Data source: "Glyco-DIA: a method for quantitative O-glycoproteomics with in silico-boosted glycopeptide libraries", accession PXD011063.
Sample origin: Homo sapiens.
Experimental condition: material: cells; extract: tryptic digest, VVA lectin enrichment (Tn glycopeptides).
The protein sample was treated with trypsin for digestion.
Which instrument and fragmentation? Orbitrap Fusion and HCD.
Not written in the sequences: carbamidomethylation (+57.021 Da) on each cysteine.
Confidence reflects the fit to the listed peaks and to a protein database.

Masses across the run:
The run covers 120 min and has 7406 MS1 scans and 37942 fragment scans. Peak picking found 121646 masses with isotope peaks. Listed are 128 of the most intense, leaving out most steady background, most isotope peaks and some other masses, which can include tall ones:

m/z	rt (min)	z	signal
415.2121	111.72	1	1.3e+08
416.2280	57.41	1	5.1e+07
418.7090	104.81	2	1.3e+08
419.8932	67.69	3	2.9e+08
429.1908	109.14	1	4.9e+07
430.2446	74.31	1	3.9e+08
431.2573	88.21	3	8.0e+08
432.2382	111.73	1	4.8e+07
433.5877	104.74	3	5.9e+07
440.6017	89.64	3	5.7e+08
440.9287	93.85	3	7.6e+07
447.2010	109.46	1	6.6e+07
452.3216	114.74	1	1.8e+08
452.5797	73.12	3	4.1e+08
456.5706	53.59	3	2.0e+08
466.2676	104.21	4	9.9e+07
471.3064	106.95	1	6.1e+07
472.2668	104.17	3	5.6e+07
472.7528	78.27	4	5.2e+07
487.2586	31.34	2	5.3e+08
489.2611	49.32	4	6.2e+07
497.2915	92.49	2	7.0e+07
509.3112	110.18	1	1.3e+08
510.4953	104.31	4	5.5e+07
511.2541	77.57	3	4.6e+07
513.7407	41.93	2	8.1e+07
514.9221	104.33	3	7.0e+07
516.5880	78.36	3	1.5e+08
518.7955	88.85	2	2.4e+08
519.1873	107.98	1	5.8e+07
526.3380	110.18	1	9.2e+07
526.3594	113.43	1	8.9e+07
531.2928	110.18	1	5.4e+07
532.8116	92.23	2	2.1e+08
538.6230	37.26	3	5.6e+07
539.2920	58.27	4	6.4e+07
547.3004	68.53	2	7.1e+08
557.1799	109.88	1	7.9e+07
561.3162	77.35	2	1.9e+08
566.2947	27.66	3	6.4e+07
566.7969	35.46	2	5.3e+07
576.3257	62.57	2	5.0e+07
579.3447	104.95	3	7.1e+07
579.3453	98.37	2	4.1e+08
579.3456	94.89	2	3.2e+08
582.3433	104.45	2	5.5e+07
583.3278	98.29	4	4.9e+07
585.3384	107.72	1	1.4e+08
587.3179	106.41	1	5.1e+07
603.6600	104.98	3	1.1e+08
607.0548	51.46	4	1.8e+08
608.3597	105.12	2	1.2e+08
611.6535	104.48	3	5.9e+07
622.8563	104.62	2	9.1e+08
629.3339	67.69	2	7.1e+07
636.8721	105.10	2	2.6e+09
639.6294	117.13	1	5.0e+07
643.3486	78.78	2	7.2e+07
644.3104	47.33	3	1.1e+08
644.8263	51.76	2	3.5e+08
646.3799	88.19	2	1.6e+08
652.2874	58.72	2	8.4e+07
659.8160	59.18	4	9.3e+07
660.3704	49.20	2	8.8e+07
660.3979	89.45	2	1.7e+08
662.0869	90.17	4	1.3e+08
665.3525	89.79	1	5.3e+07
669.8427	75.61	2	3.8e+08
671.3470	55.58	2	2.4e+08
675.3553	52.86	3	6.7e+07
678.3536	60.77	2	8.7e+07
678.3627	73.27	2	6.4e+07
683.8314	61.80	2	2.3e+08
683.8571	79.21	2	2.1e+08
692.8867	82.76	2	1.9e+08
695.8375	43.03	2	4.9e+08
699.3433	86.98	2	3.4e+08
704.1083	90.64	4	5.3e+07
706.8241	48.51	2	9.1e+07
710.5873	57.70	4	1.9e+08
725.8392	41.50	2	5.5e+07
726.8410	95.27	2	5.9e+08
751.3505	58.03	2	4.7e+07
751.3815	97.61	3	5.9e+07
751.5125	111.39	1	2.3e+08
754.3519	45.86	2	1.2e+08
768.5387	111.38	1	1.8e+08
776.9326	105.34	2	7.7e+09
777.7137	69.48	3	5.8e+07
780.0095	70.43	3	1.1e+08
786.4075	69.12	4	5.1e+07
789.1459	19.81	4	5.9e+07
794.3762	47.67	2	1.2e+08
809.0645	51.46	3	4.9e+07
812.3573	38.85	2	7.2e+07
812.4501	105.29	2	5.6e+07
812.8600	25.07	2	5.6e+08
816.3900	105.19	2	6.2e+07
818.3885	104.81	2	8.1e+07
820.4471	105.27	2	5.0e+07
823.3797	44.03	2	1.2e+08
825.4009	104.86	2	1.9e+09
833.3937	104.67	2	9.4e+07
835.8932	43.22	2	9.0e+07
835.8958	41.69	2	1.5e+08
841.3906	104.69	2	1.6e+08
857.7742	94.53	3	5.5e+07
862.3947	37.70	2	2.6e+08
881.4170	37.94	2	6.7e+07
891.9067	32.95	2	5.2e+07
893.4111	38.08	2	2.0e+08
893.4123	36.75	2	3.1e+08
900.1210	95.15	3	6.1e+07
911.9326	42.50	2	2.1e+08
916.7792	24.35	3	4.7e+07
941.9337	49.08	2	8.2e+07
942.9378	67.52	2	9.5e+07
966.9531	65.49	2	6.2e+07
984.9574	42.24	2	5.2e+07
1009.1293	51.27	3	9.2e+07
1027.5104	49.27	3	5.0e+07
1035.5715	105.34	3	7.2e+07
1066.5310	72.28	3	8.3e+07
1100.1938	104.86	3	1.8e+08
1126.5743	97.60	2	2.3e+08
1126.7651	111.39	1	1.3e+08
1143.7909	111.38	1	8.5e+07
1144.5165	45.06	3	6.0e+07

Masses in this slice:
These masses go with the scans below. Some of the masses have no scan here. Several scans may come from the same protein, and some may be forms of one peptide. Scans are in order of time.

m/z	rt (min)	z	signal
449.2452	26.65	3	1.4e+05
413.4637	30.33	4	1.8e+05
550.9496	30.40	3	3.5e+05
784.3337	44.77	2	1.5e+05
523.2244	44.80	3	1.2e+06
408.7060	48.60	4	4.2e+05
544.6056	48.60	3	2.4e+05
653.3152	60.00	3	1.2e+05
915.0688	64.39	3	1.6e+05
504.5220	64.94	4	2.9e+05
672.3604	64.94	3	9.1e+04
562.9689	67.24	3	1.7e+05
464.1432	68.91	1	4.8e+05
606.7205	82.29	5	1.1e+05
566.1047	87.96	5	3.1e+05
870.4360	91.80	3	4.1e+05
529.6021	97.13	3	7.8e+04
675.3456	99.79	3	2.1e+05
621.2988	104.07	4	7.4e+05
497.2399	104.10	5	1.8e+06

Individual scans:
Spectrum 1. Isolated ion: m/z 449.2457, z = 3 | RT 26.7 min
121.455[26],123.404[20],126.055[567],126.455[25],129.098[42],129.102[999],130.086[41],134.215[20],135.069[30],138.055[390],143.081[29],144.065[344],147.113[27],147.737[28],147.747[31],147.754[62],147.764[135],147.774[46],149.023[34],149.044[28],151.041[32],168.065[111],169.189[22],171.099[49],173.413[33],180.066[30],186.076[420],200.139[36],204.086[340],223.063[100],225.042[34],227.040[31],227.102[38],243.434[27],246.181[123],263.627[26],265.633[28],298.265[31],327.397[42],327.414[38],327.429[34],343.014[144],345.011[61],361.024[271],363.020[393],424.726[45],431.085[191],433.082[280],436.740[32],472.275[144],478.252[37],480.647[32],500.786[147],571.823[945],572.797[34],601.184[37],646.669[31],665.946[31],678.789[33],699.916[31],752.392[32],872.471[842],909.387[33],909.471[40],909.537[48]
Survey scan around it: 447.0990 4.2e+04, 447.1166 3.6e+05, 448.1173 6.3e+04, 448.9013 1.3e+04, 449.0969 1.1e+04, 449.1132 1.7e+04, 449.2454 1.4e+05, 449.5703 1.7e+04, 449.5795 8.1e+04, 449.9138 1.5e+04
Explained peaks: 147.113: y1, 246.181: y2, 472.275: y4, 872.471: y8, 436.740: y8++, 500.786: y9++, 143.081: b2, 129.102: y1-H2O, 130.086: y1-NH3, 138.055: ox HexNAc fragment, 144.065: ox HexNAc fragment, 168.065: ox HexNAc-2H2O, 186.076: ox HexNAc-H2O, 204.086: ox HexNAc, 571.823: Y0++, 200.139: AK internal, 227.102: PE internal
Interpretation: AAKPTTTPEVK plus O-linked sugar of composition HexNAc1 (+203.079 Da), site not determined (highly likely, 90%)

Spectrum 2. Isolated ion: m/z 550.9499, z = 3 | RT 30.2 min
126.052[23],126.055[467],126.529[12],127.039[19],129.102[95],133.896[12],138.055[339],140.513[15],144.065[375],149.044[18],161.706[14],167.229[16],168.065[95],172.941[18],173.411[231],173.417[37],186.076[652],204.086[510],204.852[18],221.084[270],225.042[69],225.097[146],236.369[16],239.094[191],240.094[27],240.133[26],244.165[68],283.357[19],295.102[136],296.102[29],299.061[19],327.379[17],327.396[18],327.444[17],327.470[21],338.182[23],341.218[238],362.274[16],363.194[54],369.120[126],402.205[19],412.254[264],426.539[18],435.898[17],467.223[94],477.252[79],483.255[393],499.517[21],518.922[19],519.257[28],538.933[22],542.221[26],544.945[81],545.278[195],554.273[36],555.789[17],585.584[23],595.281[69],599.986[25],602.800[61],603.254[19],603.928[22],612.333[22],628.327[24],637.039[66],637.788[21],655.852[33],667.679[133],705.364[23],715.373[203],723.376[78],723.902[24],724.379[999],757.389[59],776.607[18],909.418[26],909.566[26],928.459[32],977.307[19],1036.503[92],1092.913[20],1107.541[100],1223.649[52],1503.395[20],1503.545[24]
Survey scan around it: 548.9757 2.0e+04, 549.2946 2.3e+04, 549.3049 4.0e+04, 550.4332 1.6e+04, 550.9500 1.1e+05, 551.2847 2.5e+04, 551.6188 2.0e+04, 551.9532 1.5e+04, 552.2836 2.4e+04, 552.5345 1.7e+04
Explained peaks: 244.165: y2, 341.218: y3, 412.254: y4, 628.327: y6, 363.194: y7++, 555.789: y10++, 1223.649: y11, 612.333: y11++, 655.852: y12++, 225.097: b2, 338.182: b3, 467.223: b4, 595.281: b5, 723.376: b6, 1036.503: b9, 1107.541: b10, 554.273: b10++, 602.800: b11++, 129.102: y1-H2O, 705.364: b6-H2O, 402.205: b7-NH3++, 138.055: ox HexNAc fragment, 144.065: ox HexNAc fragment, 168.065: ox HexNAc-2H2O, 186.076: ox HexNAc-H2O, 204.086: ox HexNAc, 483.255: Y0+++, 724.379: Y0++
Interpretation: HSLEQKPTDAPPK, carrying O-linked sugar of composition HexNAc1 (+203.079 Da) at an undetermined site (highly likely, 90%)

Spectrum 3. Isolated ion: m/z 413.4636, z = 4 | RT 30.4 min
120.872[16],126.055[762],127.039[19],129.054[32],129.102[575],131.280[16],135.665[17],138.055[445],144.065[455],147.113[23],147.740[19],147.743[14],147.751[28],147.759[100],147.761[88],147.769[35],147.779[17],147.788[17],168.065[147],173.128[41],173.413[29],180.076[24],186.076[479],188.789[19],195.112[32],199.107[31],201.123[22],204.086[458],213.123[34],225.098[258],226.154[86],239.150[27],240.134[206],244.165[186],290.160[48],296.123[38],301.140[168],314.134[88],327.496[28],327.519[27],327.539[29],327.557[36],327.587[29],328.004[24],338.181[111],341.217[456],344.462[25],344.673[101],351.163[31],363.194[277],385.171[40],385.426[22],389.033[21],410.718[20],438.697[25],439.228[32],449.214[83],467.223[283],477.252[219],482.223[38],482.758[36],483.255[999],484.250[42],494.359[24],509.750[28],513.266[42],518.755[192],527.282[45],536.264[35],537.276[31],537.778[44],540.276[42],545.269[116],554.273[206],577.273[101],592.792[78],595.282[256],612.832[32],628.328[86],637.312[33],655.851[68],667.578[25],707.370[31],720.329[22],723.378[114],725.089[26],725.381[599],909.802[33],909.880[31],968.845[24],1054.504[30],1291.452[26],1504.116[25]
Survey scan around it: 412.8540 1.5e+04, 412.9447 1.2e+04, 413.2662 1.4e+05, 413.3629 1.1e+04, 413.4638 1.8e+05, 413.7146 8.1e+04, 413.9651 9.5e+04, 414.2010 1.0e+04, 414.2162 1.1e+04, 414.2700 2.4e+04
Explained peaks: 147.113: y1, 244.165: y2, 341.217: y3, 527.282: y5, 628.328: y6, 725.381: y7, 363.194: y7++, 655.851: y12++, 225.098: b2, 338.181: b3, 467.223: b4, 595.282: b5, 723.378: b6, 410.718: b7++, 518.755: b9++, 554.273: b10++, 129.102: y1-H2O, 226.154: y2-H2O, 707.370: y7-H2O, 482.758: y9-NH3++, 449.214: b4-H2O, 577.273: b5-H2O, 509.750: b9-H2O++, 545.269: b10-H2O++, 439.228: a4, 138.055: ox HexNAc fragment, 144.065: ox HexNAc fragment, 168.065: ox HexNAc-2H2O, 186.076: ox HexNAc-H2O, 204.086: ox HexNAc, 483.255: Y0+++, 173.128: SL-CO internal, 195.112: PP internal, 199.107: PT internal, 201.123: SL internal, 296.123: PTD-H2O internal, 314.134: PTD internal, 385.171: PTDA internal, 482.223: PTDAP internal
Interpretation: HSLEQKPTDAPPK plus O-linked sugar of composition HexNAc1 (+203.079 Da), site not determined (highly likely, 90%)

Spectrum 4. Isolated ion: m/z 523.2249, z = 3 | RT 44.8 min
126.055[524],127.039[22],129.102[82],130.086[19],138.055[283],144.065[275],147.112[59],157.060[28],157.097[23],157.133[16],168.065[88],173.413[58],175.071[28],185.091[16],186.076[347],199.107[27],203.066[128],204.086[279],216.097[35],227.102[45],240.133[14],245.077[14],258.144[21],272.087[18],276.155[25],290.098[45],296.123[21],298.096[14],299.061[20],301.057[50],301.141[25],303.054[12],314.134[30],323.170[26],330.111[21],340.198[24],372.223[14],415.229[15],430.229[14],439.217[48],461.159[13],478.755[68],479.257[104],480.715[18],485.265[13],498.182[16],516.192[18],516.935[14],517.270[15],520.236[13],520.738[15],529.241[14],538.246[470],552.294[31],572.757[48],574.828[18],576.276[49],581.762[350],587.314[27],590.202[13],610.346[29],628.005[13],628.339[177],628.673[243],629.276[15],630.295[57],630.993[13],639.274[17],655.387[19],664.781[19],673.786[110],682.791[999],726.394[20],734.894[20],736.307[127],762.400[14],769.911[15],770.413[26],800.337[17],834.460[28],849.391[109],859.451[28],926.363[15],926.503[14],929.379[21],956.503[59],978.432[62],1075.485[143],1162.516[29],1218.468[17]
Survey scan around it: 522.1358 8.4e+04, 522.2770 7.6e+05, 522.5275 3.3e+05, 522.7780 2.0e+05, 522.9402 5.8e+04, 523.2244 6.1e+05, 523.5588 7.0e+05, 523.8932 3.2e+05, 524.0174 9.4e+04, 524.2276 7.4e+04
Explained peaks: 147.112: y1, 276.155: y2, 439.217: y3, 576.276: y4, 736.307: y5, 849.391: y6, 978.432: y7, 1075.485: y8, 538.246: y8++, 1162.516: y9, 581.762: y9++, 639.274: y10++, 203.066: b2, 290.098: b3, 516.192: b5, 629.276: b6, 926.363: b8, 1218.468: b10, 129.102: y1-H2O, 130.086: y1-NH3, 258.144: y2-H2O, 480.715: y7-H2O++, 529.241: y8-H2O++, 572.757: y9-H2O++, 272.087: b3-H2O, 498.182: b5-H2O, 175.071: a2, 138.055: ox HexNAc fragment, 144.065: ox HexNAc fragment, 168.065: ox HexNAc-2H2O, 186.076: ox HexNAc-H2O, 204.086: ox HexNAc, 682.791: Y0++, 157.097: SP-CO internal, 185.091: SP internal, 199.107: PE-CO internal, 227.102: PE internal, 296.123: SPE-H2O internal, 298.096: CH internal, 314.134: SPE internal, 461.159: CHY internal, 590.202: CHYE internal, 800.337: PEICHY internal
Interpretation: SDSPEICHYEK and O-linked sugar of composition HexNAc1 (+203.079 Da), position not fixed by the fragments (highly likely, 90%)

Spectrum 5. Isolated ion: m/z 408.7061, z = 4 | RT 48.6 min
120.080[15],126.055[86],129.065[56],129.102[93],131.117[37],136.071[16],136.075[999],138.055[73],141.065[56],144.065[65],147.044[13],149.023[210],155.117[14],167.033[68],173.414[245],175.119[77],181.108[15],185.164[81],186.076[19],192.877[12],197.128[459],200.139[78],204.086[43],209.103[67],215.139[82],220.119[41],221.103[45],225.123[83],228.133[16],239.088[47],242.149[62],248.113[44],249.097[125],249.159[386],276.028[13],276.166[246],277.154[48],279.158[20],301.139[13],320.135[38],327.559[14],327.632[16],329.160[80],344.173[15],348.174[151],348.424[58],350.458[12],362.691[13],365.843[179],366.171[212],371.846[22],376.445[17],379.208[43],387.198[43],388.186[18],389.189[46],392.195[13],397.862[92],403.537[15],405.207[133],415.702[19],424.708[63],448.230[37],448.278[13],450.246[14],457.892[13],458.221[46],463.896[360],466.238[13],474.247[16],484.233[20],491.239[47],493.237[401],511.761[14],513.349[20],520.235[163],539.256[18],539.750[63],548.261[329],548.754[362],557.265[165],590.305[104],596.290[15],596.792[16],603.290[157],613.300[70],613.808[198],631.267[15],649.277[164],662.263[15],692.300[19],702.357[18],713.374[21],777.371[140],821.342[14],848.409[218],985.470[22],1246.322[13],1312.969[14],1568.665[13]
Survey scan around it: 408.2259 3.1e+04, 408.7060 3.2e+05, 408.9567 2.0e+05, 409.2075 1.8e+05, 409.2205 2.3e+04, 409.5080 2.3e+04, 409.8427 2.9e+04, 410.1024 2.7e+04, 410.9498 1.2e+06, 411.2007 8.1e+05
Explained peaks: 175.119: y1, 276.166: y2, 405.207: y3, 520.235: y4, 649.277: y5, 777.371: y6, 389.189: y6++, 848.409: y7, 424.708: y7++, 985.470: y8, 493.237: y8++, 329.160: y8+++, 557.265: y9++, 371.846: y9+++, 613.808: y10++, 463.896: y11+++, 348.174: y11++++, 376.445: y12++++, 387.198: y3-H2O, 631.267: y5-H2O, 415.702: y7-H2O++, 484.233: y8-H2O++, 548.261: y9-H2O++, 548.754: y9-NH3++, 225.123: b2-H2O, 388.186: b3-H2O, 215.139: a2, 181.108: HA-CO internal, 200.139: AK internal, 209.103: HA internal, 242.149: IQ internal, 249.159: LY-CO internal, 277.154: LY internal, 379.208: IQH internal, 450.246: IQHA internal, 466.238: HAKE internal, 136.075: imm(Y), 348.424: y11++++ isotope
Interpretation: ELYIQHAKEDETR (almost certain, 99%)

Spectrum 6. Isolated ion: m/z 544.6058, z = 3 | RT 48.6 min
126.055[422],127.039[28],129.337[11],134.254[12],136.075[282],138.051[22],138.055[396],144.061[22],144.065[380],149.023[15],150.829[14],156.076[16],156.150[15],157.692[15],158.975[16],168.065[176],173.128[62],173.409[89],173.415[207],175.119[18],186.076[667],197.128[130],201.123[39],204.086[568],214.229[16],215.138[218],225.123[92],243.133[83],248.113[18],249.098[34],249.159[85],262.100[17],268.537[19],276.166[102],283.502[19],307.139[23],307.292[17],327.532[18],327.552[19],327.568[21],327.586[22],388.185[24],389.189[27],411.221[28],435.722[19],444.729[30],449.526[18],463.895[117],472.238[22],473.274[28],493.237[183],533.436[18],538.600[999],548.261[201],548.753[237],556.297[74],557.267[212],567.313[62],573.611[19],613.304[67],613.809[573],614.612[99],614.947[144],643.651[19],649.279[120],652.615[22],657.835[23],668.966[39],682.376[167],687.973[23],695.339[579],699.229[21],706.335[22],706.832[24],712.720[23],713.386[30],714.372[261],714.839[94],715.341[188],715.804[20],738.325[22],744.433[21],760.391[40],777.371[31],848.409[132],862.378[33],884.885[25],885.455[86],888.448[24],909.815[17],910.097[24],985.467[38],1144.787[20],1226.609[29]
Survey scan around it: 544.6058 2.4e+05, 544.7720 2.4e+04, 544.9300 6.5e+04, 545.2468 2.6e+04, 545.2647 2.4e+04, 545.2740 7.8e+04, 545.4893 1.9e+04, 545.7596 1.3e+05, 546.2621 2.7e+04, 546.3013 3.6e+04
Same neutral mass as scan 5, at another charge and at about the same time. Shared peaks include scan 5's y6, y6++, y7, y8, y8++, y9++, y10++ and y11+++.
Explained peaks: 175.119: y1, 276.166: y2, 649.279: y5, 777.371: y6, 389.189: y6++, 848.409: y7, 985.467: y8, 493.237: y8++, 557.267: y9++, 1226.609: y10, 613.809: y10++, 695.339: y11++, 463.895: y11+++, 243.133: b2, 548.261: y9-H2O++, 548.753: y9-NH3++, 225.123: b2-H2O, 388.185: b3-H2O, 215.138: a2, 538.600: p-H2O+++, 136.075: imm(Y)
Interpretation: ELYIQHAKEDETR (almost certain, 99%)

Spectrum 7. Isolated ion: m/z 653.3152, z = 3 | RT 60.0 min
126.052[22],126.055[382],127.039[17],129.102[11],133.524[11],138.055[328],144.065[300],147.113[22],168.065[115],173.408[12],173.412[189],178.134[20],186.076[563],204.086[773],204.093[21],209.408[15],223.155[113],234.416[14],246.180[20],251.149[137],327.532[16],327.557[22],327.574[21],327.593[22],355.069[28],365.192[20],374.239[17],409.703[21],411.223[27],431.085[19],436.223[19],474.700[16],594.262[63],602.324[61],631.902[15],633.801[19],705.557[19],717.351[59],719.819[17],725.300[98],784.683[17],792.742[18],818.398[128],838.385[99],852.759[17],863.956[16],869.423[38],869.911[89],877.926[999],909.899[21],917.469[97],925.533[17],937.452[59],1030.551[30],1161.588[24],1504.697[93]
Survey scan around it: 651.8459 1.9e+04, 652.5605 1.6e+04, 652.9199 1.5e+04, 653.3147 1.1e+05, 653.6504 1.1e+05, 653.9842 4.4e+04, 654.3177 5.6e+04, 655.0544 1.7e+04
Explained peaks: 147.113: y1, 246.180: y2, 374.239: y4, 602.324: y6, 717.351: y7, 818.398: y8, 409.703: y8++, 917.469: y9, 1030.551: y10, 1161.588: y11, 1504.697: y14, 251.149: b2, 365.192: b3, 594.262: b5, 725.300: b6, 838.385: b7, 937.452: b8, 719.819: b13++, 129.102: y1-H2O, 223.155: a2, 138.055: ox HexNAc fragment, 144.065: ox HexNAc fragment, 168.065: ox HexNAc-2H2O, 186.076: ox HexNAc-H2O, 204.086: ox HexNAc, 877.926: Y0++
Interpretation: HINNDMIVT[Glycan:O-HexNAc1]DNNGAVK (highly likely, 90%)

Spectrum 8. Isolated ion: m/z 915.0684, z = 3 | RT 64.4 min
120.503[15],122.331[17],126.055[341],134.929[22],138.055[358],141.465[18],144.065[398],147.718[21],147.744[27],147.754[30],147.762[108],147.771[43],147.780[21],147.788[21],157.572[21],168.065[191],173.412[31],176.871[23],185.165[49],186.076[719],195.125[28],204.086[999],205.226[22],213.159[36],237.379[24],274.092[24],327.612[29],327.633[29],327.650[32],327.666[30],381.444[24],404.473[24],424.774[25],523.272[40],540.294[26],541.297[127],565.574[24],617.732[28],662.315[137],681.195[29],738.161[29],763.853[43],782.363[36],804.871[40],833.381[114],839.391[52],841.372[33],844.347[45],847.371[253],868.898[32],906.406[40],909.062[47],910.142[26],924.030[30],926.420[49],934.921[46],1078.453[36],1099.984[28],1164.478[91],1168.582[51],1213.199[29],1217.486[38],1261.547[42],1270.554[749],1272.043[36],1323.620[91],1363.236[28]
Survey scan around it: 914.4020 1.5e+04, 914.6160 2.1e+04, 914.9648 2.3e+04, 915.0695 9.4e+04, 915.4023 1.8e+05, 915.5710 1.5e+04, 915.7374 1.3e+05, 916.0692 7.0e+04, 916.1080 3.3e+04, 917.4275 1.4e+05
Explained peaks: no assignments
Interpretation: unknown

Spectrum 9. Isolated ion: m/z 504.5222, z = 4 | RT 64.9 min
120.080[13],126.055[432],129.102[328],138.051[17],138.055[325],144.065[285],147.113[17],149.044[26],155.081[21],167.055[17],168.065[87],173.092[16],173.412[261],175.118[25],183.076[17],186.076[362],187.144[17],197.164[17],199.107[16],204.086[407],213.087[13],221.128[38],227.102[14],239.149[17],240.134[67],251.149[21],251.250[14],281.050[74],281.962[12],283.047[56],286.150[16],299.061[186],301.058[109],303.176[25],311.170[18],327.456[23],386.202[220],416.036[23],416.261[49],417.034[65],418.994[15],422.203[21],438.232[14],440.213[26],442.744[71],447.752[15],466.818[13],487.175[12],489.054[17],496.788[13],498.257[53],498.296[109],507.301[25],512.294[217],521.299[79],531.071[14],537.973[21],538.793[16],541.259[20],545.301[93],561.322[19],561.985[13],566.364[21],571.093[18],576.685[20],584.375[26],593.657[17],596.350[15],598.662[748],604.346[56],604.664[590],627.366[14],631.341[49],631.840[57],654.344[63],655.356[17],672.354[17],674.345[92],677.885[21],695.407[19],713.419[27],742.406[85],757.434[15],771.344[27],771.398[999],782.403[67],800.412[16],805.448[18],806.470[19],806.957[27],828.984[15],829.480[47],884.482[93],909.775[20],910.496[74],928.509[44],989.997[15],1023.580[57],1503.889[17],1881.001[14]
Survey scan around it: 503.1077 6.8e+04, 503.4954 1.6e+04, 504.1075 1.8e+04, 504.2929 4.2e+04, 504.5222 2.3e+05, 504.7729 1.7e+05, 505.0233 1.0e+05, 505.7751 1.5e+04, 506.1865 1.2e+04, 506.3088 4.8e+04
Explained peaks: 175.118: y1, 303.176: y2, 416.261: y3, 545.301: y4, 674.345: y5, 771.398: y6, 386.202: y6++, 884.482: y7, 442.744: y7++, 627.366: y10++, 677.885: y11++, 742.406: y12++, 537.973: y13+++, 672.354: b6, 800.412: b7, 928.509: b8, 521.299: b9++, 286.150: y2-NH3, 183.076: b2-H2O, 311.170: b3-H2O, 440.213: b4-H2O, 541.259: b5-H2O, 654.344: b6-H2O, 782.403: b7-H2O, 910.496: b8-H2O, 1023.580: b9-H2O, 512.294: b9-H2O++, 173.092: a2, 138.055: ox HexNAc fragment, 144.065: ox HexNAc fragment, 168.065: ox HexNAc-2H2O, 186.076: ox HexNAc-H2O, 204.086: ox HexNAc, 604.664: Y0+++, 199.107: PE-CO internal, 227.102: PE internal
Interpretation: EAKET[Glycan:O-HexNAc1]LQKLPEEIQR (highly likely, 90%)

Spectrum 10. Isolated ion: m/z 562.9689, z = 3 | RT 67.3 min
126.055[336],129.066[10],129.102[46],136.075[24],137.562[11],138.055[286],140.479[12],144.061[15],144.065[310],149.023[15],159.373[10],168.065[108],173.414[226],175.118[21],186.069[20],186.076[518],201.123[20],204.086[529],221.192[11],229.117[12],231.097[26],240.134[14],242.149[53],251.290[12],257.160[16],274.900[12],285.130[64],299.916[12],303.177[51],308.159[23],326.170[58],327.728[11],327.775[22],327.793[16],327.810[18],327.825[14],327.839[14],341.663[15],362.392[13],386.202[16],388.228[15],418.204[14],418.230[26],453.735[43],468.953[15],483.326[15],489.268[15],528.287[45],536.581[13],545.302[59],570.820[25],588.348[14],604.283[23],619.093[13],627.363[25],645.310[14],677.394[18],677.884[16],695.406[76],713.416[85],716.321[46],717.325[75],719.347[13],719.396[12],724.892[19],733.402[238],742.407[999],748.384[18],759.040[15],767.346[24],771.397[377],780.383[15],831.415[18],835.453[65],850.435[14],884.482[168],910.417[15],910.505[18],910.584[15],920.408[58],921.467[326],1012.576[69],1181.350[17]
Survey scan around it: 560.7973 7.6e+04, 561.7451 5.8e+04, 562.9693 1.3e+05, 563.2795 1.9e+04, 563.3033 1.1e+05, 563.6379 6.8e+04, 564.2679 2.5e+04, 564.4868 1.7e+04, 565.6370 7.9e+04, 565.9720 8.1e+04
Explained peaks: 175.118: y1, 303.177: y2, 545.302: y4, 771.397: y6, 386.202: y6++, 884.482: y7, 1012.576: y8, 570.820: y9++, 627.363: y10++, 677.884: y11++, 231.097: b2, 713.416: b6, 326.170: b3-H2O, 695.406: b6-H2O, 138.055: ox HexNAc fragment, 144.065: ox HexNAc fragment, 168.065: ox HexNAc-2H2O, 186.076: ox HexNAc-H2O, 204.086: ox HexNAc, 742.407: Y0++, 242.149: LQ internal, 257.160: QK internal, 483.326: LQKL internal
Interpretation: ET[Glycan:O-HexNAc1]LQKLPEEIQR (highly likely, 90%)

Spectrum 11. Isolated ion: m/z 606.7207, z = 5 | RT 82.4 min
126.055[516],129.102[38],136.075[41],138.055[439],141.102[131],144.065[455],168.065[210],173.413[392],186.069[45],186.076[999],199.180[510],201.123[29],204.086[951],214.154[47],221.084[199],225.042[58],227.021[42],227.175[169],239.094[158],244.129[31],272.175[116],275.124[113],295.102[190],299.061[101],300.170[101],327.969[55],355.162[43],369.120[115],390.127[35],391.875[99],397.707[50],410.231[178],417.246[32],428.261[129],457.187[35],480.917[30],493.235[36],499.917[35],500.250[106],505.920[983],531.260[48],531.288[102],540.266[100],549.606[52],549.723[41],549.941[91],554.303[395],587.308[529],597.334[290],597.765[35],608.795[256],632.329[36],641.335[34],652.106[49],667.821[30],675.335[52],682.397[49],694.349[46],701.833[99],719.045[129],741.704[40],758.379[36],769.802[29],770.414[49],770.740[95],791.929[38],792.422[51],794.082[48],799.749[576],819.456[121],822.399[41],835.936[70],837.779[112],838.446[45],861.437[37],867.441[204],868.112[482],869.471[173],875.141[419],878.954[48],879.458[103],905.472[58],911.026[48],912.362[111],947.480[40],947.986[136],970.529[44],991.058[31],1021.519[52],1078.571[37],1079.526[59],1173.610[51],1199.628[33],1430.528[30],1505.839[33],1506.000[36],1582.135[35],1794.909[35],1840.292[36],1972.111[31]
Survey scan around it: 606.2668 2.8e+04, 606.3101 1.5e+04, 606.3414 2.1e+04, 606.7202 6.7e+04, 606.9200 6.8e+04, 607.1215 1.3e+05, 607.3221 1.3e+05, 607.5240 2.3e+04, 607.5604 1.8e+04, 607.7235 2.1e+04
Explained peaks: no assignments
Interpretation: no confident match

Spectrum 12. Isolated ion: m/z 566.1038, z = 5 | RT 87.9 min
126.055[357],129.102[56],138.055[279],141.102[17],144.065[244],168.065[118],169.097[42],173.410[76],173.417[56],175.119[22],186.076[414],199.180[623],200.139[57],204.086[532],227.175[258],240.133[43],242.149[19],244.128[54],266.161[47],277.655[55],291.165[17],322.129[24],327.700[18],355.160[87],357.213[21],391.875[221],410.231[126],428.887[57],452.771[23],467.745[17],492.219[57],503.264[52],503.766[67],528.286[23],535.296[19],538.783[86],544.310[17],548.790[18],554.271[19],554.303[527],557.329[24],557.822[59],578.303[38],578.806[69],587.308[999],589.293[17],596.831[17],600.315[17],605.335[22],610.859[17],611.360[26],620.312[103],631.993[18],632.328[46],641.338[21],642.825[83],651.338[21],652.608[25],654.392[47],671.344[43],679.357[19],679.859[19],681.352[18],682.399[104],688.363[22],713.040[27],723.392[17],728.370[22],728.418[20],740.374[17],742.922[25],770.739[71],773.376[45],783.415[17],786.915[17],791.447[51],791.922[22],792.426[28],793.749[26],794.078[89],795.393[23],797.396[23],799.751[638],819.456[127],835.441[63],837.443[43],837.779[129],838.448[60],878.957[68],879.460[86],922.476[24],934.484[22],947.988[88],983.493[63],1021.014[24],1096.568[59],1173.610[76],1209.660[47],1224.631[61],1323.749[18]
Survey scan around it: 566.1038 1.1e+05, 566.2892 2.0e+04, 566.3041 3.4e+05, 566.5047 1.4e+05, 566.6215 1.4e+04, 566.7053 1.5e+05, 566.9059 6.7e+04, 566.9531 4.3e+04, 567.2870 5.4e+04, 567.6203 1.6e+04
Explained peaks: no assignments
Interpretation: no peptide assigned

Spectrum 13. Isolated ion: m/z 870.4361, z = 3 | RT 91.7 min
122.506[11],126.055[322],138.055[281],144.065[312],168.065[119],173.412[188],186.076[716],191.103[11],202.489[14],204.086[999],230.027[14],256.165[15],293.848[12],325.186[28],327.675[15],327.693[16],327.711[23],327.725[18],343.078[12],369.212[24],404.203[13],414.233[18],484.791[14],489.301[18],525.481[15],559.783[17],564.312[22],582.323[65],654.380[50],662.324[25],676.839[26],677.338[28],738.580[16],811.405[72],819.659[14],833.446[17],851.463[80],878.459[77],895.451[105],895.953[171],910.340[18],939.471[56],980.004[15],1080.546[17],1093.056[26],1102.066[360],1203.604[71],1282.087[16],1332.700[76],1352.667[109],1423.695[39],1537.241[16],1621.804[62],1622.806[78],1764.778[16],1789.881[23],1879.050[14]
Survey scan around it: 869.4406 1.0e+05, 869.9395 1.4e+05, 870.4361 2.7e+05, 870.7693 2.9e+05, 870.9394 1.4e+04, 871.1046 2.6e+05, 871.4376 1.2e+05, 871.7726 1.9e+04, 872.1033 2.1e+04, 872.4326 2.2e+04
Explained peaks: no assignments
Interpretation: unknown

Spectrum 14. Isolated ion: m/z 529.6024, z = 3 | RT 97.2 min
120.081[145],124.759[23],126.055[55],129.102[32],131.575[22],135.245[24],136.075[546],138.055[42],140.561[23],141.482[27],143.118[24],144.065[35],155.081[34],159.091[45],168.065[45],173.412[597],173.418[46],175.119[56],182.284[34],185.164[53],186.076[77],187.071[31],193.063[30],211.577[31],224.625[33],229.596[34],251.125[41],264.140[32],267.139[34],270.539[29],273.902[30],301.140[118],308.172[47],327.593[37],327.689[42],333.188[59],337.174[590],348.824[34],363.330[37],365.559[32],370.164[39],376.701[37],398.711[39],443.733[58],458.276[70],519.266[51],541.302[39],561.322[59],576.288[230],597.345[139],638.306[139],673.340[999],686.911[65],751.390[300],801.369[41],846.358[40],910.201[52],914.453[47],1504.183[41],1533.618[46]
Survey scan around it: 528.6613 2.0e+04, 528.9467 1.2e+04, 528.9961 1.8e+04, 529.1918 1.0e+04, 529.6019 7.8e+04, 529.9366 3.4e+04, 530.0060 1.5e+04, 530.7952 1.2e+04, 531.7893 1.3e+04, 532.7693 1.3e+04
Explained peaks: 175.119: y1, 333.188: y3, 519.266: y4, 576.288: y5, 673.340: y6, 337.174: y6++, 638.306: b5, 751.390: b6, 914.453: b7, 155.081: PG internal, 136.075: imm(Y), 159.091: imm(W)
Interpretation: QLHMQLYPGWSAR (almost certain, 98%)

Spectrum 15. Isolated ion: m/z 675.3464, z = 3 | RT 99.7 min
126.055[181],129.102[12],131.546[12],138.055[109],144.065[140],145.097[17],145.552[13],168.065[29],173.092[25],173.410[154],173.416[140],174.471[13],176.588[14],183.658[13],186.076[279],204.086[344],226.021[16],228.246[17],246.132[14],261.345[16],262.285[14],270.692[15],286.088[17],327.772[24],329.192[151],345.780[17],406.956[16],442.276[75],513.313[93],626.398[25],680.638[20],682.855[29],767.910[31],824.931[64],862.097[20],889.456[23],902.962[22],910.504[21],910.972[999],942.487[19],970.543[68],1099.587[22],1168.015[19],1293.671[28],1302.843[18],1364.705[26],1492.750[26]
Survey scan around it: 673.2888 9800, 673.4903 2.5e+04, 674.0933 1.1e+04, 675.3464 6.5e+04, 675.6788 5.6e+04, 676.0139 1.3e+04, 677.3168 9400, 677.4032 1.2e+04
Explained peaks: 329.192: y3, 442.276: y4, 513.313: y5, 626.398: y6, 970.543: y9, 1099.587: y10, 1293.671: y12, 1364.705: y13, 682.855: y13++, 767.910: y15++, 824.931: y16++, 173.092: b2, 1492.750: b15, 145.097: a2, 138.055: ox HexNAc fragment, 144.065: ox HexNAc fragment, 168.065: ox HexNAc-2H2O, 186.076: ox HexNAc-H2O, 204.086: ox HexNAc, 910.972: Y0++
Interpretation: TANGLAGHEGWTIALPGR plus O-linked sugar of composition HexNAc1 (+203.079 Da), site not determined (highly likely, 90%)

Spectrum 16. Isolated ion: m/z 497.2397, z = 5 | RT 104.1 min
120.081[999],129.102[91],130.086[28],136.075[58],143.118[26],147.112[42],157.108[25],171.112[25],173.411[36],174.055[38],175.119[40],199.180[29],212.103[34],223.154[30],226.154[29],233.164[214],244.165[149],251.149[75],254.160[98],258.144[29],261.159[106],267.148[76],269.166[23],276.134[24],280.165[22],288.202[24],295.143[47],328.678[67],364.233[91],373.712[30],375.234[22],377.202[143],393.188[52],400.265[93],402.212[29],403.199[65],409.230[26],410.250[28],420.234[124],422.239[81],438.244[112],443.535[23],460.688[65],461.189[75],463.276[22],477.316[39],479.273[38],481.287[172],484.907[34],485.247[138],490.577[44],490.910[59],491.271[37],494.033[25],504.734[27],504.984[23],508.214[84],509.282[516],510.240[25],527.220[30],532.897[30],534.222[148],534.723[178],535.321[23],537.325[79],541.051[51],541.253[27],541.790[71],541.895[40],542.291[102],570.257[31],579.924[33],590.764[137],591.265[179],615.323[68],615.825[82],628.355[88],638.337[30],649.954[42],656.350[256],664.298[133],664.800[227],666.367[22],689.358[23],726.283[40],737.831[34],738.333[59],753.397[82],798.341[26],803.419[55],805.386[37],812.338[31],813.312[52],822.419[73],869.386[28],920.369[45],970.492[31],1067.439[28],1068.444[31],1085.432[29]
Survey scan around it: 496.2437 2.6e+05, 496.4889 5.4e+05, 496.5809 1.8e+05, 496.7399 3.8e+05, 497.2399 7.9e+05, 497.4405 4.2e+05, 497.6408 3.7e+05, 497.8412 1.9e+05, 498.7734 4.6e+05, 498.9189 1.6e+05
Explained peaks: 147.112: y1, 422.239: y3, 535.321: y4, 373.712: y6++, 1085.432: b8, 812.338: b12++, 541.895: b12+++, 649.954: b15+++, 129.102: y1-H2O, 130.086: y1-NH3, 258.144: y2-NH3, 1067.439: b8-H2O, 534.222: b8-H2O++, 120.081: imm(F), 136.075: imm(Y), 534.723: b8-H2O++ isotope, 1068.444: b8-H2O isotope
Interpretation: FNHEQHEYYHTHIPNIFQK (highly likely, 90%)

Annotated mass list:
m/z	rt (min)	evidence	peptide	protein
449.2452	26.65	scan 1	AAKPTTTPEVK, carrying O-linked sugar of composition HexNAc1 (+203.079 Da) at an undetermined site	MAP1B
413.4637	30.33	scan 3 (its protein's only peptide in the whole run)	HSLEQKPTDAPPK with O-linked sugar of composition HexNAc1 (+203.079 Da); the site is not settled	CD74 (rests on one peptide)
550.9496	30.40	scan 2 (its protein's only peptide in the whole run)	HSLEQKPTDAPPK, carrying O-linked sugar of composition HexNAc1 (+203.079 Da) at an undetermined site	CD74 (rests on one peptide)
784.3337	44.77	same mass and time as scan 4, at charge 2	SDSPEICHYEK plus O-linked sugar of composition HexNAc1 (+203.079 Da), site not determined	RGMA
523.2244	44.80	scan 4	SDSPEICHYEK, carrying O-linked sugar of composition HexNAc1 (+203.079 Da) at an undetermined site	RGMA
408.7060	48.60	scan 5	ELYIQHAKEDETR	TFAM
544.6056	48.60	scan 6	ELYIQHAKEDETR	TFAM
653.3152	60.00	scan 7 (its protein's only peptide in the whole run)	HINNDMIVT[Glycan:O-HexNAc1]DNNGAVK	TGFBR2 (rests on one peptide)
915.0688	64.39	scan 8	not assigned	-
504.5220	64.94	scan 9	EAKET[Glycan:O-HexNAc1]LQKLPEEIQR	MAN1A1
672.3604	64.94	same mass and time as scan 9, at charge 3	EAKET[Glycan:O-HexNAc1]LQKLPEEIQR	MAN1A1
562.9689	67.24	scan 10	ET[Glycan:O-HexNAc1]LQKLPEEIQR	MAN1A1
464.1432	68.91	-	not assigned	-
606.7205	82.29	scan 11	not assigned	-
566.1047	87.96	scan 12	not assigned	-
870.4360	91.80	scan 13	not assigned	-
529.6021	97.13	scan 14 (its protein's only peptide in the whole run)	QLHMQLYPGWSAR	LEF1 (or a close relative) (rests on one peptide)
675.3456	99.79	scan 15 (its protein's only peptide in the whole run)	TANGLAGHEGWTIALPGR with O-linked sugar of composition HexNAc1 (+203.079 Da) (unlocalised)	GPR37 (rests on one peptide)
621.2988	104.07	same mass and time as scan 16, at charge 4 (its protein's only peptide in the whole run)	FNHEQHEYYHTHIPNIFQK	FNBP1 (rests on one peptide)
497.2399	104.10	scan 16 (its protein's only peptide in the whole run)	FNHEQHEYYHTHIPNIFQK	FNBP1 (rests on one peptide)

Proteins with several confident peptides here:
- Scans 9 and 10: 2 peptides of Mannosyl-oligosaccharide 1,2-alpha-mannosidase IA (MAN1A1, P33908). These scans cover residues 134-148 of its 653 residues.